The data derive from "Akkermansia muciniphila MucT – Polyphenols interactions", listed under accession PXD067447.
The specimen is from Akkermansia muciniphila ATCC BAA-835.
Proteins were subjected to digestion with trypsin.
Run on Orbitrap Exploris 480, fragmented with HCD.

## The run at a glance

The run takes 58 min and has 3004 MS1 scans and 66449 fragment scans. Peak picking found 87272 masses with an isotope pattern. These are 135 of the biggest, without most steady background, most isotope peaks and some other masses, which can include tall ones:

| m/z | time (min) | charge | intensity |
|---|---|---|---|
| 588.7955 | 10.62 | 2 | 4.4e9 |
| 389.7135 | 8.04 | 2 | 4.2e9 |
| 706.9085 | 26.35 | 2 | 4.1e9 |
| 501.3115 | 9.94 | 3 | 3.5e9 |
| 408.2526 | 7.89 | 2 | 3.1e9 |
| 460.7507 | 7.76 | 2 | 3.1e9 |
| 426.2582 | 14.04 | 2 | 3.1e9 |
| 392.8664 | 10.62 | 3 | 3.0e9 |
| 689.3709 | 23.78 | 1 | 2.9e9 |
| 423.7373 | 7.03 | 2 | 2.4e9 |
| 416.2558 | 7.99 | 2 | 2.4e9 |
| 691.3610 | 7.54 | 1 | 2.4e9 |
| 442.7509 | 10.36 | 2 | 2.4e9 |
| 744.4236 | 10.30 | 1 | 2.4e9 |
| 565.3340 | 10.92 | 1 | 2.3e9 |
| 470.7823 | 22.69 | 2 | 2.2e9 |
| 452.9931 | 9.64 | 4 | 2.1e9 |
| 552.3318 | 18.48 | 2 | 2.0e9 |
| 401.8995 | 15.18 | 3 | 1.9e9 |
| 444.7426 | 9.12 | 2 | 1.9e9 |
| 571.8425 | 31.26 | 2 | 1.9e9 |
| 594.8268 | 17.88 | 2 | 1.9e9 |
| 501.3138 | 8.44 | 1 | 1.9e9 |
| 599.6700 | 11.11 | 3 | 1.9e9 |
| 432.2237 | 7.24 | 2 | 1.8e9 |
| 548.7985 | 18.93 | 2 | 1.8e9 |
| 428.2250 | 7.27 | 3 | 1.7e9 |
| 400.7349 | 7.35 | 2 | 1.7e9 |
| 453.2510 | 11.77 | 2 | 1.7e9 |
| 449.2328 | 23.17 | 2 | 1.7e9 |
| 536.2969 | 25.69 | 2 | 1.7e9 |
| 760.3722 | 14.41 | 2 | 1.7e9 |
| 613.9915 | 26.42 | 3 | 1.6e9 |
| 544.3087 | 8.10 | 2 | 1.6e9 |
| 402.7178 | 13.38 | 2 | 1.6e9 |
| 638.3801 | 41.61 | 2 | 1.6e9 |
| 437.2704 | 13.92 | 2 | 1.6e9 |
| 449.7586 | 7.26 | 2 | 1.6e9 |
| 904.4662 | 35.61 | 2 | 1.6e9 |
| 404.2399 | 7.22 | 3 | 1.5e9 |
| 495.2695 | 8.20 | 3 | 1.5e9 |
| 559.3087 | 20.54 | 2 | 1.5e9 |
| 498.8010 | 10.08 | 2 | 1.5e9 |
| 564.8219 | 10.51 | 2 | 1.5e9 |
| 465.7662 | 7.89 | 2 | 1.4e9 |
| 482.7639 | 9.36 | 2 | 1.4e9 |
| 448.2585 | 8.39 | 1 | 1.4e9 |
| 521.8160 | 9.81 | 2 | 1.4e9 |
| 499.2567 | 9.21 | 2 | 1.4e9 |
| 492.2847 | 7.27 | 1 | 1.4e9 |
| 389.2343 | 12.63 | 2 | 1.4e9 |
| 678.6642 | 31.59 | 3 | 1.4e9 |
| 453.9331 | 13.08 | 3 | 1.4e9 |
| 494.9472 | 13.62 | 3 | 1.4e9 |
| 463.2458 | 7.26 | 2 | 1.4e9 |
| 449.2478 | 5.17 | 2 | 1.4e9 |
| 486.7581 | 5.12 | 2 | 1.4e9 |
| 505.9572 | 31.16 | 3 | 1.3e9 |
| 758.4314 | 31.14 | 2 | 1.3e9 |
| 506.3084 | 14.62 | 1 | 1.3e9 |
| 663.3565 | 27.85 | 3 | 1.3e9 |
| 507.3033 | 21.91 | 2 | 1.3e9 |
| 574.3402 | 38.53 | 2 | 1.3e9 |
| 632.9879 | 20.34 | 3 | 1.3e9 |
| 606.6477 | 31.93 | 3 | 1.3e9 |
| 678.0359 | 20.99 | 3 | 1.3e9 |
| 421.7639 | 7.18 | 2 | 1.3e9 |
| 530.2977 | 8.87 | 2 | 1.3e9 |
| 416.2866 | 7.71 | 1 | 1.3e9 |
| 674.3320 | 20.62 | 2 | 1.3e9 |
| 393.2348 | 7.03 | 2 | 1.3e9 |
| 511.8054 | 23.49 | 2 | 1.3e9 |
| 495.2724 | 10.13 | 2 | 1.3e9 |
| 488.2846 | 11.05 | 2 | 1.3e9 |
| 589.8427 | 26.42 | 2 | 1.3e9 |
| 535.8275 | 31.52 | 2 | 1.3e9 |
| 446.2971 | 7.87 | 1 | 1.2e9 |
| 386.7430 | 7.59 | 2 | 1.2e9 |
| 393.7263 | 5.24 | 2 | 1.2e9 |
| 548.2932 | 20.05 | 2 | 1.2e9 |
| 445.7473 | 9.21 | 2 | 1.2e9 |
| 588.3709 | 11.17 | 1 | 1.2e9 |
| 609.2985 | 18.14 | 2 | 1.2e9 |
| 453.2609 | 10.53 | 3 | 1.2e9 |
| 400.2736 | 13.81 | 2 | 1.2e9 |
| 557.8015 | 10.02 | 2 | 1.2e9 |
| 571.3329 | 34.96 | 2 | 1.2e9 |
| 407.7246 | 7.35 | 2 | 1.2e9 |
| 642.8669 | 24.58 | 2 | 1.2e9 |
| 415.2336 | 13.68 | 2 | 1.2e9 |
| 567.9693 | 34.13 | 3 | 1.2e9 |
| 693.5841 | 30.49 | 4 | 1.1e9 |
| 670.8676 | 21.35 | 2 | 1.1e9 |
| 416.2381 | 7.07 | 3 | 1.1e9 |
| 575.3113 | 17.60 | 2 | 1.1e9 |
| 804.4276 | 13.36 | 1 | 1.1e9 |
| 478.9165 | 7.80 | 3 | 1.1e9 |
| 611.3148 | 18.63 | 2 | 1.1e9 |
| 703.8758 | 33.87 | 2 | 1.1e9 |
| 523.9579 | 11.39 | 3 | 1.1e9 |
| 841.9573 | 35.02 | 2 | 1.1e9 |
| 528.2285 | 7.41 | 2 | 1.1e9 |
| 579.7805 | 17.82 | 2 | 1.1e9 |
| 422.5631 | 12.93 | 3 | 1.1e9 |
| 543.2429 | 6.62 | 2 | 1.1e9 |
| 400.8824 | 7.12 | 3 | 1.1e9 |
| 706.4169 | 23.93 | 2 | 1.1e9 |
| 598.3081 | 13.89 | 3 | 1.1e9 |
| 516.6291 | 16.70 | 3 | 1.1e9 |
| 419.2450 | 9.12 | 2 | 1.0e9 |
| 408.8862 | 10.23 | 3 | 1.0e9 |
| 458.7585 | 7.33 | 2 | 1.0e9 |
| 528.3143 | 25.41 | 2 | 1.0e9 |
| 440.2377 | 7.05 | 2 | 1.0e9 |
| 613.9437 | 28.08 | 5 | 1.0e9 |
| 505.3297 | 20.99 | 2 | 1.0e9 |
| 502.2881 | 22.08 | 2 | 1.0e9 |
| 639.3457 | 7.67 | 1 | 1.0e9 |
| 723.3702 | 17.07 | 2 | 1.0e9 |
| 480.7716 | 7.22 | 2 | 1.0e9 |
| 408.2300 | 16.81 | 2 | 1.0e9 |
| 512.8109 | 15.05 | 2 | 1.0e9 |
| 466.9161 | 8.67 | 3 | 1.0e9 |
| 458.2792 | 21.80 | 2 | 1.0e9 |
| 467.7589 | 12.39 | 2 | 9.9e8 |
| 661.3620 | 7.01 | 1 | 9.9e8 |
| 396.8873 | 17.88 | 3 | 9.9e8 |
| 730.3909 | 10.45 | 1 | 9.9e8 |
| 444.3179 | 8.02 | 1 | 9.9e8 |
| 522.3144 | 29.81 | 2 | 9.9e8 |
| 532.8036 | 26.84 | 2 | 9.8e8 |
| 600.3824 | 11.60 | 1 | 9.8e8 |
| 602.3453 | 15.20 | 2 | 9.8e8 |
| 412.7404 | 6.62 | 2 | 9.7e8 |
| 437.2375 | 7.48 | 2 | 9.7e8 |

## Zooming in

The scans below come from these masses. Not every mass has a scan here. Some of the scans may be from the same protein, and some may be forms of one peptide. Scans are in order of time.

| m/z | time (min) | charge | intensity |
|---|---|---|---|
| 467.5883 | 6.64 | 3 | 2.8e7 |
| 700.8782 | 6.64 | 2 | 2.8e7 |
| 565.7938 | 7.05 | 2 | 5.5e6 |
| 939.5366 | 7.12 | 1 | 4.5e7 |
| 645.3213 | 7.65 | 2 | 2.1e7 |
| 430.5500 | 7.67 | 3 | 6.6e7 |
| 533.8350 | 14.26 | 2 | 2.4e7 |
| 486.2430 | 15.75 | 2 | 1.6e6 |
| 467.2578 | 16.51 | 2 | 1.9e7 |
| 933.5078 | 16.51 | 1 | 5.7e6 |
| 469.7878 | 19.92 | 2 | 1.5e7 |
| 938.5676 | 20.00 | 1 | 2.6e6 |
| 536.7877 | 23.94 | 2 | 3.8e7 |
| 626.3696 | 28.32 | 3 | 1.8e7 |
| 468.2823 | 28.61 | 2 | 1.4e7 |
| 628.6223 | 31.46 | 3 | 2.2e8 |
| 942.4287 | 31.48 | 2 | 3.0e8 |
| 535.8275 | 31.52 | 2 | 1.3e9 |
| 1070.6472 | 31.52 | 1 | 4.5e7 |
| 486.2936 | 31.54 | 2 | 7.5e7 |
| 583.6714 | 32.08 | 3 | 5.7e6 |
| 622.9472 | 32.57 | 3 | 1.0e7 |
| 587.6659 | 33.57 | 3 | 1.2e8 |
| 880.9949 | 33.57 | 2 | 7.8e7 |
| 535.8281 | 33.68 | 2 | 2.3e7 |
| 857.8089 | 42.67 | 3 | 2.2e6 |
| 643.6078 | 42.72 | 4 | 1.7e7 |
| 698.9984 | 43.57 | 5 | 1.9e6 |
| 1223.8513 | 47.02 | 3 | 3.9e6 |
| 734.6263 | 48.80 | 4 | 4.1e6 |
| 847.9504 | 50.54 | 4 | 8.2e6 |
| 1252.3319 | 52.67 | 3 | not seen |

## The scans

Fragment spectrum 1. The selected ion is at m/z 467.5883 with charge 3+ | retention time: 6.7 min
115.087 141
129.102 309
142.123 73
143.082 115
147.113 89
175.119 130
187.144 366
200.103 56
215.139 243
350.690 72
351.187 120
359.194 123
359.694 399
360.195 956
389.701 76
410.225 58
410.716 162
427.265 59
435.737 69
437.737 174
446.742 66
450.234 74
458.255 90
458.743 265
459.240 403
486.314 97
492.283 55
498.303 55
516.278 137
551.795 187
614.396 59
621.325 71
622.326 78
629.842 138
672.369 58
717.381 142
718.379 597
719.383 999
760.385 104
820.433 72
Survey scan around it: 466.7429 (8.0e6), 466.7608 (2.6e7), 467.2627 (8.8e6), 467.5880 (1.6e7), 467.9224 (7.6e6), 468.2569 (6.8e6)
Peptide call: not identified

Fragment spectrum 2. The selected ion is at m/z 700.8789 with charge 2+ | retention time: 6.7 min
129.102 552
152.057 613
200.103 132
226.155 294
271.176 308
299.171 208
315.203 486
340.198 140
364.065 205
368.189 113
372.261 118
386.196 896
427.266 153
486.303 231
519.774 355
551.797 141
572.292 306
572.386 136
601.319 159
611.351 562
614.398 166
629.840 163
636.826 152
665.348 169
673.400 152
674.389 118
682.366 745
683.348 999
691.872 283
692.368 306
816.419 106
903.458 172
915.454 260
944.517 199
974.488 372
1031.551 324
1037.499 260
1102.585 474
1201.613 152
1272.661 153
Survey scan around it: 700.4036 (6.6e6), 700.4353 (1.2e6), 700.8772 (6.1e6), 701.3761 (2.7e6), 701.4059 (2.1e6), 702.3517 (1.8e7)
Peptide call: KAAGVASGSGEPNKK, confident, 98%
Annotation:
129.102 552 y1-H2O
152.057 613 unknown
200.103 132 int. AAG
226.155 294 unknown
271.176 308 b3
299.171 208 int. AAGV
315.203 486 unknown
340.198 140 int. PNK
364.065 205 unknown
368.189 113 unknown
372.261 118 unknown
386.196 896 unknown
427.266 153 b5
486.303 231 y4
519.774 355 unknown
551.797 141 unknown
572.292 306 unknown
572.386 136 unknown
601.319 159 y13^2+
611.351 562 unknown
614.398 166 unknown
629.840 163 unknown
636.826 152 y14^2+
665.348 169 unknown
673.400 152 unknown
674.389 118 unknown
682.366 745 unknown
683.348 999 unknown
691.872 283 precursor-H2O^2+
692.368 306 precursor-NH3^2+
816.419 106 y8
903.458 172 y9
915.454 260 b11
944.517 199 unknown
974.488 372 y10
1031.551 324 unknown
1037.499 260 unknown
1102.585 474 unknown
1201.613 152 y13
1272.661 153 y14

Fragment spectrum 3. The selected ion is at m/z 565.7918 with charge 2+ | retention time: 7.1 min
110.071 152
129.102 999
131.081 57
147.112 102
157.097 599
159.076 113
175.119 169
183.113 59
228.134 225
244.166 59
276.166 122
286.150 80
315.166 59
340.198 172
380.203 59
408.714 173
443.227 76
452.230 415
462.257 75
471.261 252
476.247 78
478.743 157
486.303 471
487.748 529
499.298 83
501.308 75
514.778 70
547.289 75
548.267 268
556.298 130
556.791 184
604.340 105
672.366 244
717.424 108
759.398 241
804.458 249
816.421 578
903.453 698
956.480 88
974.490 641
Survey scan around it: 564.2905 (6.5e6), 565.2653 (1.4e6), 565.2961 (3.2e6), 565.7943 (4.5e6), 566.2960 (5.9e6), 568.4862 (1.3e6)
Against scan 2, this peptide measures about 270.17 Da lighter. Recurring here: that scan's y4, y8, y9 and y10. Moved by the same mass: scan 2's b5 to 157.10 (b2 here).
Peptide call: GVASGSGEPNKK, confident, 99%
Annotation:
110.071 152 unknown
129.102 999 a2
131.081 57 int. AS-CO
147.112 102 y1
157.097 599 b2
159.076 113 int. AS
175.119 169 unknown
183.113 59 unknown
228.134 225 b3
244.166 59 unknown
276.166 122 unknown
286.150 80 unknown
315.166 59 b4
340.198 172 int. PNK
380.203 59 y7^2+
408.714 173 y8^2+
443.227 76 y9-H2O^2+
452.230 415 y9^2+
462.257 75 unknown
471.261 252 unknown
476.247 78 unknown
478.743 157 y10-H2O^2+
486.303 471 y4
487.748 529 y10^2+
499.298 83 unknown
501.308 75 unknown
514.778 70 unknown
547.289 75 unknown
548.267 268 unknown
556.298 130 unknown
556.791 184 precursor-H2O^2+
604.340 105 unknown
672.366 244 y6
717.424 108 unknown
759.398 241 y7
804.458 249 unknown
816.421 578 y8
903.453 698 y9
956.480 88 y10-H2O
974.490 641 y10

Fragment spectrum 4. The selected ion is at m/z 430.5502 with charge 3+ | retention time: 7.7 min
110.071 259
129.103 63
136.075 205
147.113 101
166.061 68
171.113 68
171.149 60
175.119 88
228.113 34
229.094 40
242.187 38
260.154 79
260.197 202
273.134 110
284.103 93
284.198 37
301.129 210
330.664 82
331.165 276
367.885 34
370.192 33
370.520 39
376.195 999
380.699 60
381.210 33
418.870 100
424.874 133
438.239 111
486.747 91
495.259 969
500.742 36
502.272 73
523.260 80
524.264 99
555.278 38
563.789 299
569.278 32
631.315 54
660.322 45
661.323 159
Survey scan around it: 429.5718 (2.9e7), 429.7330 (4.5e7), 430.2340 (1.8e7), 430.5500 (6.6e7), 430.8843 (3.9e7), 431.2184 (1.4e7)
Peptide call: YHNNLETSRR, confident, 99%
Annotation:
110.071 259 immonium H
129.103 63 unknown
136.075 205 immonium Y
147.113 101 unknown
166.061 68 unknown
171.113 68 unknown
171.149 60 unknown
175.119 88 y1
228.113 34 unknown
229.094 40 int. NN
242.187 38 unknown
260.154 79 y4^2+
260.197 202 unknown
273.134 110 a2
284.103 93 unknown
284.198 37 unknown
301.129 210 b2
330.664 82 unknown
331.165 276 unknown
367.885 34 unknown
370.192 33 unknown
370.520 39 unknown
376.195 999 y9^3+
380.699 60 unknown
381.210 33 unknown
418.870 100 unknown
424.874 133 precursor-NH3^3+
438.239 111 y7^2+
486.747 91 y8-NH3^2+
495.259 969 y8^2+
500.742 36 unknown
502.272 73 y4-NH3
523.260 80 unknown
524.264 99 unknown
555.278 38 y9-NH3^2+
563.789 299 y9^2+
569.278 32 unknown
631.315 54 y5-NH3
660.322 45 unknown
661.323 159 unknown

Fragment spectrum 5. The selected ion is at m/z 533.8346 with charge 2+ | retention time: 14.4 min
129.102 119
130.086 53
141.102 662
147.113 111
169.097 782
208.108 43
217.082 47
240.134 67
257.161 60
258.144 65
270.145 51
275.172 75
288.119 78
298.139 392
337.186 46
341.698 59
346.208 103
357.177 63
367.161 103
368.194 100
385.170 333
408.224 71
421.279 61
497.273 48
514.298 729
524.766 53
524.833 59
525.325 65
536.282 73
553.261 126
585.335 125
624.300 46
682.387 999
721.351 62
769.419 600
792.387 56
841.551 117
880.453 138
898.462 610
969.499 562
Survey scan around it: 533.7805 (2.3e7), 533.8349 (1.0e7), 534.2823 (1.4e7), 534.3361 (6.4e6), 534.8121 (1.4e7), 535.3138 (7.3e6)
Peptide call: QPPGSVLLKK, tentative, 60%
Annotation:
129.102 119 y1-H2O
130.086 53 y1-NH3
141.102 662 unknown
147.113 111 y1
169.097 782 unknown
208.108 43 b2-H2O
217.082 47 unknown
240.134 67 unknown
257.161 60 unknown
258.144 65 unknown
270.145 51 unknown
275.172 75 unknown
288.119 78 unknown
298.139 392 unknown
337.186 46 unknown
341.698 59 unknown
346.208 103 unknown
357.177 63 unknown
367.161 103 unknown
368.194 100 unknown
385.170 333 unknown
408.224 71 unknown
421.279 61 y8^2+
497.273 48 unknown
514.298 729 unknown
524.766 53 unknown
524.833 59 precursor-H2O^2+
525.325 65 precursor-NH3^2+
536.282 73 unknown
553.261 126 unknown
585.335 125 unknown
624.300 46 unknown
682.387 999 unknown
721.351 62 unknown
769.419 600 unknown
792.387 56 unknown
841.551 117 y8
880.453 138 unknown
898.462 610 unknown
969.499 562 unknown

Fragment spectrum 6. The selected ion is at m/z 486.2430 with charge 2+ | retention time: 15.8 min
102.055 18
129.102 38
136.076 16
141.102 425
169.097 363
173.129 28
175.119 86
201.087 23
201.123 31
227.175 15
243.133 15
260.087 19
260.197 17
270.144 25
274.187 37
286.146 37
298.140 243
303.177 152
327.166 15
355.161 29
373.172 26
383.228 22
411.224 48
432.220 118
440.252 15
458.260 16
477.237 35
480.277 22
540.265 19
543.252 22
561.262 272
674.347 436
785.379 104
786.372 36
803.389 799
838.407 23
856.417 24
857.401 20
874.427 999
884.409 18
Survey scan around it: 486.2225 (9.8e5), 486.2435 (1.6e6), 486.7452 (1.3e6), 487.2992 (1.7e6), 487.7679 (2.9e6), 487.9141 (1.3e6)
Peptide call: PAELEEQR, confident, 99%
Annotation:
102.055 18 immonium E
129.102 38 unknown
136.076 16 unknown
141.102 425 a2
169.097 363 b2
173.129 28 unknown
175.119 86 y1
201.087 23 int. AE
201.123 31 unknown
227.175 15 unknown
243.133 15 int. EL
260.087 19 unknown
260.197 17 unknown
270.144 25 a3
274.187 37 unknown
286.146 37 unknown
298.140 243 b3
303.177 152 y2
327.166 15 unknown
355.161 29 unknown
373.172 26 unknown
383.228 22 a4
411.224 48 b4
432.220 118 y3
440.252 15 unknown
458.260 16 unknown
477.237 35 precursor-H2O^2+
480.277 22 unknown
540.265 19 b5
543.252 22 y4-H2O
561.262 272 y4
674.347 436 y5
785.379 104 y6-H2O
786.372 36 unknown
803.389 799 y6
838.407 23 unknown
856.417 24 y7-H2O
857.401 20 y7-NH3
874.427 999 y7
884.409 18 unknown

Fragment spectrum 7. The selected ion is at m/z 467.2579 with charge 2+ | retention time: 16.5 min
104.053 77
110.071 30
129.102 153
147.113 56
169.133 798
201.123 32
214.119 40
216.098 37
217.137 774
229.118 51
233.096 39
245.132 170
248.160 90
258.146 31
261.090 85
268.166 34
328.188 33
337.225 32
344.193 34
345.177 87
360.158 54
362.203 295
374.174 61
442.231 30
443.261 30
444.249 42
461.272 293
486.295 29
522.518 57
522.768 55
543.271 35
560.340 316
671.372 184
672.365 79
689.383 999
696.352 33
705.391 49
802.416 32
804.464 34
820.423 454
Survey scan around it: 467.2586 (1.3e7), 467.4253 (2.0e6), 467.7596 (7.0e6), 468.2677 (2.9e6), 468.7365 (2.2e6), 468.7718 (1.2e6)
Peptide call: LMEVVNTK, confident, 99%
Annotation:
104.053 77 immonium M
110.071 30 unknown
129.102 153 y1-H2O
147.113 56 y1
169.133 798 unknown
201.123 32 int. EV-CO
214.119 40 int. VN
216.098 37 int. NT
217.137 774 a2
229.118 51 int. EV
233.096 39 int. ME-CO
245.132 170 b2
248.160 90 y2
258.146 31 unknown
261.090 85 int. ME
268.166 34 unknown
328.188 33 int. EVV
337.225 32 unknown
344.193 34 y3-H2O
345.177 87 y3-NH3
360.158 54 int. MEV
362.203 295 y3
374.174 61 b3
442.231 30 int. EVVN
443.261 30 y4-H2O
444.249 42 y4-NH3
461.272 293 y4
486.295 29 unknown
522.518 57 unknown
522.768 55 unknown
543.271 35 unknown
560.340 316 y5
671.372 184 y6-H2O
672.365 79 unknown
689.383 999 y6
696.352 33 unknown
705.391 49 unknown
802.416 32 y7-H2O
804.464 34 unknown
820.423 454 y7

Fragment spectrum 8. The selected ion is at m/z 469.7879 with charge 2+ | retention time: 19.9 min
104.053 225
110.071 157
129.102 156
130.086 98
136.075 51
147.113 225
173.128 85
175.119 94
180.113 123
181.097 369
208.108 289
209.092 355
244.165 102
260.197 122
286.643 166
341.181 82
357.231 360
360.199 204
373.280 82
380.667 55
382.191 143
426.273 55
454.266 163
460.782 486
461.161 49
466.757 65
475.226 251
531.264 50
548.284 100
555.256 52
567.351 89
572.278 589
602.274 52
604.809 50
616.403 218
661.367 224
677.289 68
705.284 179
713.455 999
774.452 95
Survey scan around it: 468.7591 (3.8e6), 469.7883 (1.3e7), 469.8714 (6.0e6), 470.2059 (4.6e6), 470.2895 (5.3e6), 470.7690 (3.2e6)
Peptide call: QPPGSVLLK, confident, 99%
Annotation:
104.053 225 unknown
110.071 157 unknown
129.102 156 y1-H2O
130.086 98 y1-NH3
136.075 51 unknown
147.113 225 y1
173.128 85 unknown
175.119 94 unknown
180.113 123 unknown
181.097 369 unknown
208.108 289 b2-H2O
209.092 355 b2-NH3
244.165 102 unknown
260.197 122 y2
286.643 166 unknown
341.181 82 int. PGSV
357.231 360 y7^2+
360.199 204 unknown
373.280 82 y3
380.667 55 unknown
382.191 143 unknown
426.273 55 unknown
454.266 163 int. PGSVL
460.782 486 precursor-H2O^2+
461.161 49 unknown
466.757 65 unknown
475.226 251 unknown
531.264 50 unknown
548.284 100 b6-H2O
555.256 52 unknown
567.351 89 int. PGSVLL
572.278 589 unknown
602.274 52 unknown
604.809 50 unknown
616.403 218 y6
661.367 224 b7-H2O
677.289 68 unknown
705.284 179 unknown
713.455 999 y7
774.452 95 b8-H2O
Looks chimeric with: MLHYGCMPDNAR [z=3] - y1 175.12, y3 360.20, b3 382.19, y4 475.23, y5 572.28, b5 602.27, b6 705.28

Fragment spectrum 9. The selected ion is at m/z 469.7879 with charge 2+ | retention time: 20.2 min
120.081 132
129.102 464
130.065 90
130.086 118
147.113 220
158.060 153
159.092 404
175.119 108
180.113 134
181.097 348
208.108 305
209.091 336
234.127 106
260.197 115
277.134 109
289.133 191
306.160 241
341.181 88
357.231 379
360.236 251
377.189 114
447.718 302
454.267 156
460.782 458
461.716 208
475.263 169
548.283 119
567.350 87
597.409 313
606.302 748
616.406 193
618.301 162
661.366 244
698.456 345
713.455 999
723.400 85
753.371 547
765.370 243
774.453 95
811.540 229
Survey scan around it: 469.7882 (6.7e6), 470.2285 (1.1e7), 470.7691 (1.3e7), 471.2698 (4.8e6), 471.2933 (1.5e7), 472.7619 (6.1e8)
The same precursor as scan 8 and at about the same time. Shared peaks include scan 8's y1, y2, y6, y7 and y7^2+.
Peptide call: QPPGSVLLK, confident, 99%
Annotation:
120.081 132 unknown
129.102 464 y1-H2O
130.065 90 unknown
130.086 118 y1-NH3
147.113 220 y1
158.060 153 unknown
159.092 404 unknown
175.119 108 unknown
180.113 134 unknown
181.097 348 unknown
208.108 305 b2-H2O
209.091 336 b2-NH3
234.127 106 unknown
260.197 115 y2
277.134 109 unknown
289.133 191 unknown
306.160 241 unknown
341.181 88 int. PGSV
357.231 379 y7^2+
360.236 251 unknown
377.189 114 unknown
447.718 302 unknown
454.267 156 int. PGSVL
460.782 458 precursor-H2O^2+
461.716 208 unknown
475.263 169 unknown
548.283 119 b6-H2O
567.350 87 int. PGSVLL
597.409 313 unknown
606.302 748 unknown
616.406 193 y6
618.301 162 unknown
661.366 244 b7-H2O
698.456 345 unknown
713.455 999 y7
723.400 85 unknown
753.371 547 unknown
765.370 243 unknown
774.453 95 b8-H2O
811.540 229 unknown
Looks chimeric with: WFMDKGR [z=2] - y1 175.12, y3 360.24, y4 475.26, y5 606.30, y6 753.37

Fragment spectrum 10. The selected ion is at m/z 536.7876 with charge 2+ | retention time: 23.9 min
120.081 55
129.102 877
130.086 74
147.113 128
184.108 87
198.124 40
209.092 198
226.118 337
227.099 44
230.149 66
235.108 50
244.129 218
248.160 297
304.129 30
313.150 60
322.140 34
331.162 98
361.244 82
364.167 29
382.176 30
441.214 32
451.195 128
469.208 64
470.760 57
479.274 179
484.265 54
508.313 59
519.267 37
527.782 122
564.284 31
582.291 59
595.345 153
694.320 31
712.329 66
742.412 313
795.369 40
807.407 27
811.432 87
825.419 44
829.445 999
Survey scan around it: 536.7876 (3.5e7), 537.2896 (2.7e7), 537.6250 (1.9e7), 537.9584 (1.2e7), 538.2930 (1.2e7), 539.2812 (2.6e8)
Peptide call: DKSFSFITK, confident, 99%
Annotation:
120.081 55 immonium F
129.102 877 y1-H2O
130.086 74 y1-NH3
147.113 128 y1
184.108 87 unknown
198.124 40 unknown
209.092 198 unknown
226.118 337 b2-H2O
227.099 44 b2-NH3
230.149 66 y2-H2O
235.108 50 int. SF
244.129 218 b2
248.160 297 y2
304.129 30 int. SFS-H2O
313.150 60 b3-H2O
322.140 34 int. SFS
331.162 98 b3
361.244 82 y3
364.167 29 int. FSF-H2O
382.176 30 int. FSF
441.214 32 unknown
451.195 128 unknown
469.208 64 int. SFSF
470.760 57 y8-NH3^2+
479.274 179 y8^2+
484.265 54 unknown
508.313 59 y4
519.267 37 unknown
527.782 122 precursor-H2O^2+
564.284 31 unknown
582.291 59 unknown
595.345 153 y5
694.320 31 b6-H2O
712.329 66 b6
742.412 313 y6
795.369 40 unknown
807.407 27 b7-H2O
811.432 87 y7-H2O
825.419 44 b7
829.445 999 y7

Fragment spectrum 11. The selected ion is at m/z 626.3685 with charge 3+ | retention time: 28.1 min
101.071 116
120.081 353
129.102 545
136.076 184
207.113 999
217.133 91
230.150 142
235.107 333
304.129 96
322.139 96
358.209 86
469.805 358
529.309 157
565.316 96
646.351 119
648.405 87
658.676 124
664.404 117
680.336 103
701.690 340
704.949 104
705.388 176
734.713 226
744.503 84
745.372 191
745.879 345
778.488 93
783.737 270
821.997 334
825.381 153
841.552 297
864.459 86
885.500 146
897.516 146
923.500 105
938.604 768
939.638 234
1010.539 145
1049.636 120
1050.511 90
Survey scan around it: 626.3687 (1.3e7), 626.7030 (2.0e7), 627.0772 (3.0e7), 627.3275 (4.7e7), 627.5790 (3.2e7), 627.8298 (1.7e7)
Peptide call: SFSFITKQPPGSVLLKK, fairly confident, 90%
Annotation:
101.071 116 immonium Q
120.081 353 immonium F
129.102 545 y1-H2O
136.076 184 unknown
207.113 999 a2
217.133 91 unknown
230.150 142 int. TK
235.107 333 b2
304.129 96 b3-H2O
322.139 96 b3
358.209 86 int. TKQ
469.805 358 y9^2+
529.309 157 unknown
565.316 96 unknown
646.351 119 unknown
648.405 87 y12^2+
658.676 124 unknown
664.404 117 unknown
680.336 103 unknown
701.690 340 unknown
704.949 104 y13^2+
705.388 176 unknown
734.713 226 unknown
744.503 84 y7
745.372 191 unknown
745.879 345 unknown
778.488 93 y14^2+
783.737 270 unknown
821.997 334 y15^2+
825.381 153 unknown
841.552 297 y8
864.459 86 unknown
885.500 146 unknown
897.516 146 unknown
923.500 105 unknown
938.604 768 y9
939.638 234 unknown
1010.539 145 unknown
1049.636 120 y10-NH3
1050.511 90 unknown

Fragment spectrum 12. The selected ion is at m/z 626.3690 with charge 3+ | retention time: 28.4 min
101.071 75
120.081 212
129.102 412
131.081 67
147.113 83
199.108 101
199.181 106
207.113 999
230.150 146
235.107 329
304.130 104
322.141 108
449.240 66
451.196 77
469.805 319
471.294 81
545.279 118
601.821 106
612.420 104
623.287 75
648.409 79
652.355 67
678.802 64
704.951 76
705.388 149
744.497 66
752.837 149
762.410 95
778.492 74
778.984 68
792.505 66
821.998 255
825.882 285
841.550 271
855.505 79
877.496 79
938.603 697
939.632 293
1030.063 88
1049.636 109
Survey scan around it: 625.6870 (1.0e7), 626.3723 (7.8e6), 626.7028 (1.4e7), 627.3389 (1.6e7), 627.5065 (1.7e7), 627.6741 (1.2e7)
The same precursor as scan 11 and at about the same time. Shared peaks include scan 11's b3, y7, y8, y9, y9^2+, y12^2+, y13^2+ and y15^2+.
Peptide call: SFSFITKQPPGSVLLKK, confident, 99%
Annotation:
101.071 75 immonium Q
120.081 212 immonium F
129.102 412 y1-H2O
131.081 67 unknown
147.113 83 y1
199.108 101 unknown
199.181 106 unknown
207.113 999 a2
230.150 146 int. TK
235.107 329 b2
304.130 104 b3-H2O
322.141 108 b3
449.240 66 int. SFIT
451.196 77 b4-H2O
469.805 319 y9^2+
471.294 81 int. ITKQ
545.279 118 unknown
601.821 106 unknown
612.420 104 unknown
623.287 75 unknown
648.409 79 y12^2+
652.355 67 unknown
678.802 64 unknown
704.951 76 y13^2+
705.388 149 unknown
744.497 66 y7
752.837 149 unknown
762.410 95 unknown
778.492 74 unknown
778.984 68 unknown
792.505 66 unknown
821.998 255 y15^2+
825.882 285 unknown
841.550 271 y8
855.505 79 unknown
877.496 79 unknown
938.603 697 y9
939.632 293 unknown
1030.063 88 unknown
1049.636 109 y10-NH3

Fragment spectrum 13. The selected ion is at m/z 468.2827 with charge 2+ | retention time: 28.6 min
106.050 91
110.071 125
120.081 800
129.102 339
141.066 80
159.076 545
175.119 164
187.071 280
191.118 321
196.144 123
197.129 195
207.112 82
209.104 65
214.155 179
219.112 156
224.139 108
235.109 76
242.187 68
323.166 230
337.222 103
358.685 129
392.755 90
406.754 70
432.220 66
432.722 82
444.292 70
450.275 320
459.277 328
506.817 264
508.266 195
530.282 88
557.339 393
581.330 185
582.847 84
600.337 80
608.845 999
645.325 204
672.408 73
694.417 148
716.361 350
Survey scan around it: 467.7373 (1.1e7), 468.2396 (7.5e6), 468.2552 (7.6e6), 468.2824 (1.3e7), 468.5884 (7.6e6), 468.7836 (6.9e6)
Peptide call: QLLIKSFS, tentative, 45% / QILIKSFS, tentative, 45%
I/L variants: identical fragment masses.
Annotation, taking the likeliest candidate:
106.050 91 y1
110.071 125 unknown
120.081 800 immonium F
129.102 339 unknown
141.066 80 unknown
159.076 545 unknown
175.119 164 unknown
187.071 280 unknown
191.118 321 unknown
196.144 123 unknown
197.129 195 unknown
207.112 82 unknown
209.104 65 unknown
214.155 179 a2
219.112 156 unknown
224.139 108 b2-H2O
235.109 76 y2-H2O
242.187 68 unknown
323.166 230 unknown
337.222 103 b3-H2O
358.685 129 unknown
392.755 90 unknown
406.754 70 b7-H2O^2+
432.220 66 unknown
432.722 82 unknown
444.292 70 unknown
450.275 320 unknown
459.277 328 precursor-H2O^2+
506.817 264 unknown
508.266 195 unknown
530.282 88 unknown
557.339 393 unknown
581.330 185 y5
582.847 84 unknown
600.337 80 unknown
608.845 999 unknown
645.325 204 unknown
672.408 73 unknown
694.417 148 y6
716.361 350 unknown

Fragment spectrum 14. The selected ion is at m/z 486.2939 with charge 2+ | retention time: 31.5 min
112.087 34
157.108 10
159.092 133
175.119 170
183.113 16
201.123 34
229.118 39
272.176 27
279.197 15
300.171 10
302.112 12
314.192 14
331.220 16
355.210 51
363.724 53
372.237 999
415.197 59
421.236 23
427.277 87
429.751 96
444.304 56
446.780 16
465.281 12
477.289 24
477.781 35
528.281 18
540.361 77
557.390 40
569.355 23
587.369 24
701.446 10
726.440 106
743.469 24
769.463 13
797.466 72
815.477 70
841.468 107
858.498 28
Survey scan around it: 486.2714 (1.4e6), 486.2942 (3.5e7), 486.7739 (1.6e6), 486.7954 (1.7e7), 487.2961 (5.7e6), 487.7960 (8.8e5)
Peptide call: LDWILRR, confident, 99%
Annotation:
112.087 34 immonium R-NH3
157.108 10 y1-H2O
159.092 133 immonium W
175.119 170 y1
183.113 16 unknown
201.123 34 a2
229.118 39 b2
272.176 27 int. WI-CO
279.197 15 y4^2+
300.171 10 int. WI
302.112 12 int. DW
314.192 14 y2-NH3
331.220 16 y2
355.210 51 unknown
363.724 53 y5-NH3^2+
372.237 999 y5^2+
415.197 59 b3
421.236 23 y6-NH3^2+
427.277 87 y3-NH3
429.751 96 y6^2+
444.304 56 y3
446.780 16 unknown
465.281 12 unknown
477.289 24 precursor-H2O^2+
477.781 35 precursor-NH3^2+
528.281 18 b4
540.361 77 y4-NH3
557.390 40 y4
569.355 23 int. WILR
587.369 24 unknown
701.446 10 unknown
726.440 106 y5-NH3
743.469 24 y5
769.463 13 unknown
797.466 72 b6
815.477 70 unknown
841.468 107 y6-NH3
858.498 28 y6

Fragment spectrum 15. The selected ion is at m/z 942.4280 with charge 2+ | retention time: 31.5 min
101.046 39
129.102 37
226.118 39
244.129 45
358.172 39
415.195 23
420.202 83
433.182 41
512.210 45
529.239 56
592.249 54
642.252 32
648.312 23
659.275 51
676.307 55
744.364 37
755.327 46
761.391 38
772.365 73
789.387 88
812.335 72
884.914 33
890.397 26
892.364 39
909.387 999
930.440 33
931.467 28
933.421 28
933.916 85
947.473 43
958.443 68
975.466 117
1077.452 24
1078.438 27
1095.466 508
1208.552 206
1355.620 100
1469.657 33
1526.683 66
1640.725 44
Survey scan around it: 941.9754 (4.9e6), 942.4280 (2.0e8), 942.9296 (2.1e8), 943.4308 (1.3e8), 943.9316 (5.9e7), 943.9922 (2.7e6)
Peptide call: DKNGNFIWPGYGDNMR, confident, 99%
Annotation:
101.046 39 unknown
129.102 37 unknown
226.118 39 b2-H2O
244.129 45 b2
358.172 39 b3
415.195 23 b4
420.202 83 y3
433.182 41 int. NGNF
512.210 45 b5-NH3
529.239 56 b5
592.249 54 y5
642.252 32 unknown
648.312 23 a6
659.275 51 b6-NH3
676.307 55 b6
744.364 37 unknown
755.327 46 unknown
761.391 38 a7
772.365 73 b7-NH3
789.387 88 b7
812.335 72 y7
884.914 33 y15^2+
890.397 26 unknown
892.364 39 y8-NH3
909.387 999 y8
930.440 33 unknown
931.467 28 unknown
933.421 28 precursor-H2O^2+
933.916 85 precursor-NH3^2+
947.473 43 a8
958.443 68 b8-NH3
975.466 117 b8
1077.452 24 y9-H2O
1078.438 27 y9-NH3
1095.466 508 y9
1208.552 206 y10
1355.620 100 y11
1469.657 33 y12
1526.683 66 y13
1640.725 44 y14

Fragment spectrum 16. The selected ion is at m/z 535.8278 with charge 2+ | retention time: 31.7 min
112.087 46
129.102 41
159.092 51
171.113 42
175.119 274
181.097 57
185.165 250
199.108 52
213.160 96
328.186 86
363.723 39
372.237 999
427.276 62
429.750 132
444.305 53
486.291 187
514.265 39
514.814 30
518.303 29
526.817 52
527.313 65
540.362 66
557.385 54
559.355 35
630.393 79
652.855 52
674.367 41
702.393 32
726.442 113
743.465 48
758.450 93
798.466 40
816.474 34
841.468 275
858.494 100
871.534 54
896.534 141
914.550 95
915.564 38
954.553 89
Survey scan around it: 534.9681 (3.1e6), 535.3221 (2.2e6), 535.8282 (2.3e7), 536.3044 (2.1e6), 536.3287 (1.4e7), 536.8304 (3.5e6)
Against scan 14, this peptide measures about 99.07 Da heavier. The two peak together, so the shorter may have broken off the longer in the ion source. Recurring here: scan 14's y1, y3, y4, y5, y5^2+, y6 and y6^2+. Shifted by that mass: that scan's b2 to 328.19 (b3 here), b3 to 514.27 (b4 here), b6 to 896.53 (b7 here).
Peptide call: VLDWILRR, confident, 99%
Annotation:
112.087 46 immonium R-NH3
129.102 41 unknown
159.092 51 immonium W
171.113 42 unknown
175.119 274 y1
181.097 57 unknown
185.165 250 a2
199.108 52 unknown
213.160 96 b2
328.186 86 b3
363.723 39 y5-NH3^2+
372.237 999 y5^2+
427.276 62 y3-NH3
429.750 132 y6^2+
444.305 53 y3
486.291 187 y7^2+
514.265 39 b4
514.814 30 unknown
518.303 29 unknown
526.817 52 precursor-H2O^2+
527.313 65 precursor-NH3^2+
540.362 66 y4-NH3
557.385 54 y4
559.355 35 unknown
630.393 79 unknown
652.855 52 unknown
674.367 41 unknown
702.393 32 unknown
726.442 113 y5-NH3
743.465 48 y5
758.450 93 unknown
798.466 40 unknown
816.474 34 unknown
841.468 275 y6-NH3
858.494 100 y6
871.534 54 unknown
896.534 141 b7
914.550 95 unknown
915.564 38 unknown
954.553 89 y7-NH3

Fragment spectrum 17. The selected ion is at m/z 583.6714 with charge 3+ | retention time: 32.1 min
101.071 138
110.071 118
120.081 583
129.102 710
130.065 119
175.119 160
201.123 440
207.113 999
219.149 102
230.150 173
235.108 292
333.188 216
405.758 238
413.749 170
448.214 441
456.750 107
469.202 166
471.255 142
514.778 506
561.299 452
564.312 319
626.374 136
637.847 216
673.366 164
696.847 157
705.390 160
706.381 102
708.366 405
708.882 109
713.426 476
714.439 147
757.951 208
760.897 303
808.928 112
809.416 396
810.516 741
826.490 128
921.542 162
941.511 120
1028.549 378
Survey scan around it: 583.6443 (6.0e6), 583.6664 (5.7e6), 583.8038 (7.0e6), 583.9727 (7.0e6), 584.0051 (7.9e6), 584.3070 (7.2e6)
Compared with scan 11, this peptide measures about 128.09 Da lighter. Shared peaks include that scan's b2. Shifted by that mass, divided by the ion's charge: that scan's y9 to 810.52 (y8 here), y9^2+ to 405.76 (y8^2+ here), y14^2+ to 714.44 (y13^2+ here), y15^2+ to 757.95 (y14^2+ here).
Peptide call: SFSFITKQPPGSVLLK, fairly confident, 90%
Annotation:
101.071 138 immonium Q
110.071 118 unknown
120.081 583 immonium F
129.102 710 y1-H2O
130.065 119 unknown
175.119 160 unknown
201.123 440 unknown
207.113 999 a2
219.149 102 unknown
230.150 173 unknown
235.108 292 b2
333.188 216 unknown
405.758 238 y8^2+
413.749 170 unknown
448.214 441 unknown
456.750 107 unknown
469.202 166 b4
471.255 142 unknown
514.778 506 unknown
561.299 452 unknown
564.312 319 unknown
626.374 136 unknown
637.847 216 unknown
673.366 164 unknown
696.847 157 unknown
705.390 160 unknown
706.381 102 unknown
708.366 405 unknown
708.882 109 unknown
713.426 476 unknown
714.439 147 y13^2+
757.951 208 y14^2+
760.897 303 unknown
808.928 112 unknown
809.416 396 unknown
810.516 741 y8
826.490 128 unknown
921.542 162 y9-NH3
941.511 120 unknown
1028.549 378 unknown
Looks chimeric with: DLKDKGPWTFIDASR [z=3] - y1 175.12, y3 333.19, y4 448.21, y5 561.30, y6 708.37, y7 809.42

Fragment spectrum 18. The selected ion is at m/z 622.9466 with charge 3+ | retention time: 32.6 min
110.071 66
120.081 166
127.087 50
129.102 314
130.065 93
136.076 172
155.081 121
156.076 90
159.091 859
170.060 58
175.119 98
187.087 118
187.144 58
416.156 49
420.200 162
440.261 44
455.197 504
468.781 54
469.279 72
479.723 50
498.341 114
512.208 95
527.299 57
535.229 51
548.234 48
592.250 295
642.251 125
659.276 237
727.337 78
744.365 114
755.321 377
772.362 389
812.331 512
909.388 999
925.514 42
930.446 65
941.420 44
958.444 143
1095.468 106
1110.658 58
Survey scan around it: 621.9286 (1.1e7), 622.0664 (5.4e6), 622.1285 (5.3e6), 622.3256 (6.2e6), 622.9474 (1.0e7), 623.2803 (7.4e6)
Peptide call: DKN[-17.0265]GNFIWPGYGDNMR, doubtful, 35% / DKNGN[-17.0265]FIWPGYGDNMR, doubtful, 35%
The peaks do not settle the modification site.
Annotation, taking the likeliest candidate:
110.071 66 unknown
120.081 166 immonium F
127.087 50 int. PG-CO
129.102 314 unknown
130.065 93 unknown
136.076 172 immonium Y
155.081 121 int. PG
156.076 90 unknown
159.091 859 immonium W
170.060 58 unknown
175.119 98 y1
187.087 118 unknown
187.144 58 unknown
416.156 49 int. N[-17.0265]GNF
420.200 162 y3
440.261 44 unknown
455.197 504 y8^2+
468.781 54 unknown
469.279 72 unknown
479.723 50 b8^2+
498.341 114 unknown
512.208 95 b5
527.299 57 unknown
535.229 51 y4
548.234 48 y9^2+
592.250 295 y5
642.251 125 b6-NH3
659.276 237 b6
727.337 78 unknown
744.365 114 a7
755.321 377 unknown
772.362 389 b7
812.331 512 y7
909.388 999 y8
925.514 42 unknown
930.446 65 a8
941.420 44 b8-NH3
958.444 143 b8
1095.468 106 y9
1110.658 58 unknown

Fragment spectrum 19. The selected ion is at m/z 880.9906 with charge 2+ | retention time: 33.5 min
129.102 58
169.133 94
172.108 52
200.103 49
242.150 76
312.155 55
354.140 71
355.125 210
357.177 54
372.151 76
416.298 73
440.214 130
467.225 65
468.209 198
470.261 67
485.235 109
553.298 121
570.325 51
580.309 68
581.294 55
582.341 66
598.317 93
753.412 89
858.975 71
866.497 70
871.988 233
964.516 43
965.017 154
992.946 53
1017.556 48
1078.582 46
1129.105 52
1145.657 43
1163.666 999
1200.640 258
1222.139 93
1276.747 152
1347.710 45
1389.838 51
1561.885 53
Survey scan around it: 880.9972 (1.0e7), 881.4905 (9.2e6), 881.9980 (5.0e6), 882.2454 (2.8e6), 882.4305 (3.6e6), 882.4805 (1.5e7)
Peptide call: QAGDLLPTVITVYKDK, fairly confident, 90%
Annotation:
129.102 58 y1-H2O
169.133 94 unknown
172.108 52 a2
200.103 49 b2
242.150 76 unknown
312.155 55 unknown
354.140 71 b4-H2O
355.125 210 b4-NH3
357.177 54 int. AGDL
372.151 76 b4
416.298 73 unknown
440.214 130 unknown
467.225 65 b5-H2O
468.209 198 b5-NH3
470.261 67 unknown
485.235 109 b5
553.298 121 y4
570.325 51 a6
580.309 68 b6-H2O
581.294 55 b6-NH3
582.341 66 y10^2+
598.317 93 b6
753.412 89 y6
858.975 71 unknown
866.497 70 y7
871.988 233 precursor-H2O^2+
964.516 43 unknown
965.017 154 unknown
992.946 53 unknown
1017.556 48 unknown
1078.582 46 unknown
1129.105 52 unknown
1145.657 43 y10-H2O
1163.666 999 y10
1200.640 258 unknown
1222.139 93 unknown
1276.747 152 y11
1347.710 45 unknown
1389.838 51 y12
1561.885 53 y14

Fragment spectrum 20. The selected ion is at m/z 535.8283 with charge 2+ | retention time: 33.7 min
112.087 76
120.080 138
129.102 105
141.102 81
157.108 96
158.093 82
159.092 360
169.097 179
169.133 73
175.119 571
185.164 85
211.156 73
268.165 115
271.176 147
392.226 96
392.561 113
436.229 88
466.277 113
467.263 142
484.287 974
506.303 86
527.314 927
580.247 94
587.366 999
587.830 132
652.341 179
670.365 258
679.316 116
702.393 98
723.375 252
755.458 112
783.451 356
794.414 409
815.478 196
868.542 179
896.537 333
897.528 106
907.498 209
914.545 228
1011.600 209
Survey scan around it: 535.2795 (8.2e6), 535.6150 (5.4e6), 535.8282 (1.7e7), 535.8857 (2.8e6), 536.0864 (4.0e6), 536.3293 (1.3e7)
Peptide call: RVLDWILR, confident, 99%
Annotation:
112.087 76 immonium R-NH3
120.080 138 unknown
129.102 105 unknown
141.102 81 unknown
157.108 96 y1-H2O
158.093 82 y1-NH3
159.092 360 immonium W
169.097 179 unknown
169.133 73 unknown
175.119 571 y1
185.164 85 unknown
211.156 73 unknown
268.165 115 unknown
271.176 147 y2-NH3
392.226 96 b6^2+
392.561 113 unknown
436.229 88 unknown
466.277 113 b4-H2O
467.263 142 b4-NH3
484.287 974 b4
506.303 86 unknown
527.314 927 precursor-NH3^2+
580.247 94 unknown
587.366 999 y4
587.830 132 unknown
652.341 179 unknown
670.365 258 b5
679.316 116 unknown
702.393 98 y5
723.375 252 unknown
755.458 112 a6
783.451 356 b6
794.414 409 unknown
815.478 196 y6
868.542 179 a7
896.537 333 b7
897.528 106 unknown
907.498 209 unknown
914.545 228 y7
1011.600 209 unknown

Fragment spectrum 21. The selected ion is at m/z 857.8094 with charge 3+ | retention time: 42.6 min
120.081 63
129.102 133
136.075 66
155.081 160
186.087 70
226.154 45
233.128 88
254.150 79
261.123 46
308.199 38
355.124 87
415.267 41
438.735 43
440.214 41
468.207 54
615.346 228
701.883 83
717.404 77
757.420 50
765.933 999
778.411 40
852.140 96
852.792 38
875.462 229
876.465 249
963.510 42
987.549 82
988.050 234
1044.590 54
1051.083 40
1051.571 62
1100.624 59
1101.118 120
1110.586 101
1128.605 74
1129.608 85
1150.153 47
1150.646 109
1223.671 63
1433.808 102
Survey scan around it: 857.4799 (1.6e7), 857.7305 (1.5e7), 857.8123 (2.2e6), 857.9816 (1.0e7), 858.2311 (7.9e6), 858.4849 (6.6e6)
Peptide call: QAGDLLPTVITVYKDKSFSFITK, tentative, 60%
Annotation:
120.081 63 immonium F
129.102 133 y1-H2O
136.075 66 immonium Y
155.081 160 unknown
186.087 70 unknown
226.154 45 unknown
233.128 88 unknown
254.150 79 unknown
261.123 46 unknown
308.199 38 unknown
355.124 87 b4-NH3
415.267 41 unknown
438.735 43 unknown
440.214 41 unknown
468.207 54 b5-NH3
615.346 228 unknown
701.883 83 unknown
717.404 77 unknown
757.420 50 unknown
765.933 999 unknown
778.411 40 b8-H2O
852.140 96 precursor-NH3^3+
852.792 38 unknown
875.462 229 unknown
876.465 249 unknown
963.510 42 unknown
987.549 82 y17^2+
988.050 234 unknown
1044.590 54 unknown
1051.083 40 unknown
1051.571 62 unknown
1100.624 59 y19^2+
1101.118 120 y19^2+ 13C
1110.586 101 unknown
1128.605 74 unknown
1129.608 85 unknown
1150.153 47 unknown
1150.646 109 unknown
1223.671 63 unknown
1433.808 102 unknown
Looks chimeric with: KTGKPFFLYLAFPAPHGNLVVPGVPYPSGGGLK [z=4] - b4 415.27, y7 615.35, y9 875.46, y12 1128.61

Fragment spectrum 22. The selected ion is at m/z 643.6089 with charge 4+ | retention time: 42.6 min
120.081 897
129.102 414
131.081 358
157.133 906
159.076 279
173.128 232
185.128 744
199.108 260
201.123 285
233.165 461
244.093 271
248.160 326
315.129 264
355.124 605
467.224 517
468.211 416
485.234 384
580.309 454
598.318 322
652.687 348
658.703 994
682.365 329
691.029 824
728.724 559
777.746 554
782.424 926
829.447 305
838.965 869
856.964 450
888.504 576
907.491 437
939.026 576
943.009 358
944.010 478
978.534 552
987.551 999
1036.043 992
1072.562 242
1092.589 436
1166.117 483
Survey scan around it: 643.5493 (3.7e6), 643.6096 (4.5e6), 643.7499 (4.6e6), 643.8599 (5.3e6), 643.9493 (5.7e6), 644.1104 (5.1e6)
Compared with scan 19, the neutral mass is about 810.44 Da heavier. The peaks in common include that scan's b5 and b6. Moved by the same mass, divided by the ion's charge: that scan's y10^2+ to 987.55 (y17^2+ here).
Peptide call: QAGDLLPTVITVYKDKSFSFITK, fairly confident, 90%
Annotation:
120.081 897 immonium F
129.102 414 y1-H2O
131.081 358 unknown
157.133 906 unknown
159.076 279 unknown
173.128 232 int. TV-CO
185.128 744 unknown
199.108 260 int. PT
201.123 285 int. TV
233.165 461 unknown
244.093 271 int. AGD
248.160 326 y2
315.129 264 unknown
355.124 605 b4-NH3
467.224 517 b5-H2O
468.211 416 b5-NH3
485.234 384 b5
580.309 454 b6-H2O
598.318 322 b6
652.687 348 unknown
658.703 994 y17^3+
682.365 329 y11^2+
691.029 824 unknown
728.724 559 unknown
777.746 554 unknown
782.424 926 y13^2+
829.447 305 y7
838.965 869 y14^2+
856.964 450 unknown
888.504 576 y15^2+
907.491 437 unknown
939.026 576 y16^2+
943.009 358 unknown
944.010 478 unknown
978.534 552 unknown
987.551 999 y17^2+
1036.043 992 unknown
1072.562 242 y9
1092.589 436 b11-NH3
1166.117 483 unknown

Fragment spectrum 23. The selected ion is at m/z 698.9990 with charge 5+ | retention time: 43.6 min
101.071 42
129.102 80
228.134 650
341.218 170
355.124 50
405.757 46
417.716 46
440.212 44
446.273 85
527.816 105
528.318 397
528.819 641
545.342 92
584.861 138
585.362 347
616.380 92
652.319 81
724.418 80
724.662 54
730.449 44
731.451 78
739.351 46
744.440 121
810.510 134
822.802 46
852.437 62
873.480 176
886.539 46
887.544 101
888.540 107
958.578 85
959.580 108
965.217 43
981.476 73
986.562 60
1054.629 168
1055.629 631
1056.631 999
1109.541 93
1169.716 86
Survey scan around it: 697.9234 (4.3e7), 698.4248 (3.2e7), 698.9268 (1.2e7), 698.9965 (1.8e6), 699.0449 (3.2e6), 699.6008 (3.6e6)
Peptide call: QAGDLLPTVITVYKDKSFSFITKQPPGSVLLK, tentative, 60%
Annotation:
101.071 42 a1
129.102 80 y1-H2O
228.134 650 unknown
341.218 170 unknown
355.124 50 b4-NH3
405.757 46 y8^2+
417.716 46 unknown
440.212 44 unknown
446.273 85 unknown
527.816 105 unknown
528.318 397 unknown
528.819 641 unknown
545.342 92 unknown
584.861 138 unknown
585.362 347 unknown
616.380 92 unknown
652.319 81 unknown
724.418 80 unknown
724.662 54 unknown
730.449 44 unknown
731.451 78 unknown
739.351 46 unknown
744.440 121 unknown
810.510 134 y8
822.802 46 unknown
852.437 62 unknown
873.480 176 unknown
886.539 46 unknown
887.544 101 unknown
888.540 107 unknown
958.578 85 unknown
959.580 108 unknown
965.217 43 y26^3+
981.476 73 unknown
986.562 60 unknown
1054.629 168 unknown
1055.629 631 unknown
1056.631 999 unknown
1109.541 93 unknown
1169.716 86 unknown
Looks chimeric with: HFNGPVSLEQIEQAVSLAR [z=3] - y4 446.27, y5 545.34, y6 616.38, b6 652.32, b7 739.35, y7 744.44, b8 852.44, y8 873.48, b9 981.48, y9 986.56, b10 1109.54

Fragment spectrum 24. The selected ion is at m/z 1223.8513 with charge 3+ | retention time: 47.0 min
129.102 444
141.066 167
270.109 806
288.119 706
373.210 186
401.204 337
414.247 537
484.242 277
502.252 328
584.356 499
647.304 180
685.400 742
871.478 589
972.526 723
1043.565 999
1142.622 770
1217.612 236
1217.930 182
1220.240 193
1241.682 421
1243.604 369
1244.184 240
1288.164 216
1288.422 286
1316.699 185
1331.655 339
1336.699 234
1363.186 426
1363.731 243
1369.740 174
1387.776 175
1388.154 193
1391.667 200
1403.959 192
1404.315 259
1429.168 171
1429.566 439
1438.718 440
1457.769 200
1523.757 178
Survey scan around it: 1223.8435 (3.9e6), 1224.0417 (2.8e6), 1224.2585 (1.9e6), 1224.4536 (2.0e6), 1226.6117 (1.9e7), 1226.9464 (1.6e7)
Peptide call: unidentified

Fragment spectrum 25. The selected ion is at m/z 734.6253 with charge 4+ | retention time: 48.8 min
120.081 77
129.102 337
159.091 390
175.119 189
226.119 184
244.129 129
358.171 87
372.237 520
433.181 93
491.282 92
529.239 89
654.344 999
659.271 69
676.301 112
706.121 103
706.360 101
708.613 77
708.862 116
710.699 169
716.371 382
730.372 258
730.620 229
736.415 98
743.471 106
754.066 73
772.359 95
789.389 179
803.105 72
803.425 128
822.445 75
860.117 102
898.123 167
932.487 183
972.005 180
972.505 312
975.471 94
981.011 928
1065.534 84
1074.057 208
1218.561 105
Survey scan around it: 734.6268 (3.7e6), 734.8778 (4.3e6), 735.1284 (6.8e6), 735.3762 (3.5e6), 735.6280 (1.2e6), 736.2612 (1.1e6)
Compared with scan 15, the neutral mass is about 1051.63 Da heavier. Recurring here: scan 15's b2, b3, b5, b6, b7 and b8.
Peptide call: DKNGNFIWPGYGDNMRVLDWILRR, fairly confident, 90%
Annotation:
120.081 77 immonium F
129.102 337 unknown
159.091 390 immonium W
175.119 189 y1
226.119 184 b2-H2O
244.129 129 b2
358.171 87 b3
372.237 520 y5^2+
433.181 93 int. NGNF
491.282 92 y11^3+
529.239 89 b5
654.344 999 y16^3+
659.271 69 unknown
676.301 112 b6
706.121 103 unknown
706.360 101 unknown
708.613 77 unknown
708.862 116 unknown
710.699 169 unknown
716.371 382 y17^3+
730.372 258 precursor-NH3^4+
730.620 229 precursor-NH3^4+ 13C
736.415 98 y11^2+
743.471 106 y5
754.066 73 y18^3+
772.359 95 b7-NH3
789.389 179 b7
803.105 72 unknown
803.425 128 unknown
822.445 75 y13^2+
860.117 102 y21^3+
898.123 167 y22^3+
932.487 183 y15^2+
972.005 180 y16-H2O^2+
972.505 312 y16-NH3^2+
975.471 94 b8
981.011 928 y16^2+
1065.534 84 y17-NH3^2+
1074.057 208 y17^2+
1218.561 105 unknown

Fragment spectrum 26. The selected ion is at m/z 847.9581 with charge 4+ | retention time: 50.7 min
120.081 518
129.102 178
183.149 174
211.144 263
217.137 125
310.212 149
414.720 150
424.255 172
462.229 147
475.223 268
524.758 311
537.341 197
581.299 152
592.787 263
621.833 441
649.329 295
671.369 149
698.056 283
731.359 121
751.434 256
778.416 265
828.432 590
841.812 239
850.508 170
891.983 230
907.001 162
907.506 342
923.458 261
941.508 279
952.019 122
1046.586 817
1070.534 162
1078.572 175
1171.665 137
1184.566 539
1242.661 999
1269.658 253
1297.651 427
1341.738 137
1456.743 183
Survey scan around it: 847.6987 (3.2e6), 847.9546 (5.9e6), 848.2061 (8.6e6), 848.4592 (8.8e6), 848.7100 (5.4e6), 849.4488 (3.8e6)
Peptide call: unassigned

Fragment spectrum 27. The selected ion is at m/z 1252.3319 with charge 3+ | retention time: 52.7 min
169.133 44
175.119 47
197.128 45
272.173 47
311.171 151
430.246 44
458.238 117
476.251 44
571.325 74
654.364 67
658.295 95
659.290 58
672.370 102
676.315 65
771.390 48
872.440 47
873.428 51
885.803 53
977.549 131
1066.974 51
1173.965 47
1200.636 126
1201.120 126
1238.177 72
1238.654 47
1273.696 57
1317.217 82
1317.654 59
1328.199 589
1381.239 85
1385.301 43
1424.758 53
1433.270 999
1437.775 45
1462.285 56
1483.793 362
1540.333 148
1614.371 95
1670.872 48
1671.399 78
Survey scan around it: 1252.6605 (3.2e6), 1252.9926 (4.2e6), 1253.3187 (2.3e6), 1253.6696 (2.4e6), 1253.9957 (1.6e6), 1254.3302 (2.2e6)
Peptide call: SMPVNFLTPIPGTPYADMTPLGEEEQLRIVALVR, tentative, 60%
Annotation:
169.133 44 int. PV-CO
175.119 47 y1
197.128 45 int. PV
272.173 47 unknown
311.171 151 int. PVN
430.246 44 unknown
458.238 117 int. PVNF
476.251 44 int. NFLT
571.325 74 int. PVNFL
654.364 67 unknown
658.295 95 unknown
659.290 58 b6-NH3
672.370 102 int. PVNFLT
676.315 65 b6
771.390 48 b7-H2O
872.440 47 b8-H2O
873.428 51 b8-NH3
885.803 53 unknown
977.549 131 y17^2+
1066.974 51 unknown
1173.965 47 unknown
1200.636 126 y21^2+
1201.120 126 unknown
1238.177 72 unknown
1238.654 47 unknown
1273.696 57 unknown
1317.217 82 unknown
1317.654 59 unknown
1328.199 589 y24^2+
1381.239 85 unknown
1385.301 43 unknown
1424.758 53 y26-NH3^2+
1433.270 999 y26^2+
1437.775 45 unknown
1462.285 56 unknown
1483.793 362 y27^2+
1540.333 148 y28^2+
1614.371 95 unknown
1670.872 48 unknown
1671.399 78 unknown

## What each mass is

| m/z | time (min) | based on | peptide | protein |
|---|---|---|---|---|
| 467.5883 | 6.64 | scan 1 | not assigned | - |
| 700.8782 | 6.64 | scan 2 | KAAGVASGSGEPNKK | rplK |
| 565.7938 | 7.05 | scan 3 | GVASGSGEPNKK | rplK |
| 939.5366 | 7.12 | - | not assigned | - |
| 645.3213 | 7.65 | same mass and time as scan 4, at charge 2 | YHNNLETSRR | bioB |
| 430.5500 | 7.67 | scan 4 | YHNNLETSRR | bioB |
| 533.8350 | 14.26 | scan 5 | QPPGSVLLKK (uncertain) | rplK, if the peptide is right |
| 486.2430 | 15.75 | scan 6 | PAELEEQR | pckG |
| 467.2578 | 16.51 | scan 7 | LMEVVNTK | rplK |
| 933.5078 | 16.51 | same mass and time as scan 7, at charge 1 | LMEVVNTK | rplK |
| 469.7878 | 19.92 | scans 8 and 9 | QPPGSVLLK | rplK |
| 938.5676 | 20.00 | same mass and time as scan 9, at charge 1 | QPPGSVLLK | rplK |
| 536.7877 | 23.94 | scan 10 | DKSFSFITK | rplK |
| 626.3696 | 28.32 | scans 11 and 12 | SFSFITKQPPGSVLLKK | rplK |
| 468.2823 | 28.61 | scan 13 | QLLIKSFS (I or L uncertain) | pckG |
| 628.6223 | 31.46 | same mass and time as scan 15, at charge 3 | DKNGNFIWPGYGDNMR | pckG |
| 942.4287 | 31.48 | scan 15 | DKNGNFIWPGYGDNMR | pckG |
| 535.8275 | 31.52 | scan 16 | VLDWILRR | pckG |
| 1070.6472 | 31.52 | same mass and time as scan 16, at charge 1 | VLDWILRR | pckG |
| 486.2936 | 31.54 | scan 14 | LDWILRR | pckG |
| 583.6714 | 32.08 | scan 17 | SFSFITKQPPGSVLLK | rplK |
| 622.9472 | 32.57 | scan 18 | DKN[-17.0265]GNFIWPGYGDNMR (only a guess) | pckG, if the peptide is right |
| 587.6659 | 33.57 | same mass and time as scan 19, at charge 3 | QAGDLLPTVITVYKDK | rplK |
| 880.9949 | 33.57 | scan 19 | QAGDLLPTVITVYKDK | rplK |
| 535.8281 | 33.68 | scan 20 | RVLDWILR | pckG |
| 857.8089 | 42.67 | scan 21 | QAGDLLPTVITVYKDKSFSFITK (uncertain) | rplK, if the peptide is right |
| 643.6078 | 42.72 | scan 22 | QAGDLLPTVITVYKDKSFSFITK | rplK |
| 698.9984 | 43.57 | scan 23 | QAGDLLPTVITVYKDKSFSFITKQPPGSVLLK (uncertain) | rplK, if the peptide is right |
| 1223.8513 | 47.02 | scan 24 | not assigned | - |
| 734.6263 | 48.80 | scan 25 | DKNGNFIWPGYGDNMRVLDWILRR | pckG |
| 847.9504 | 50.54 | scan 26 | not assigned | - |
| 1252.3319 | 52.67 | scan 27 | SMPVNFLTPIPGTPYADMTPLGEEEQLRIVALVR (uncertain) | bioB, if the peptide is right |

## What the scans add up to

- Scans 2, 3, 7, 8, 9, 10, 11, 12, 17, 19 and 22: 9 peptides of Large ribosomal subunit protein uL11 (rplK, B2UQY6). These scans cover residues 49-95 and 105-112 of its 142 residues. Scans 5, 21 and 23 may belong here too.
- Scans 6, 13, 14, 15, 16, 20 and 25: 7 peptides of Phosphoenolpyruvate carboxykinase [GTP] (pckG, B2URF0). These scans cover residues 507-530 and 593-608 of its 608 residues. Scan 18 may belong here too.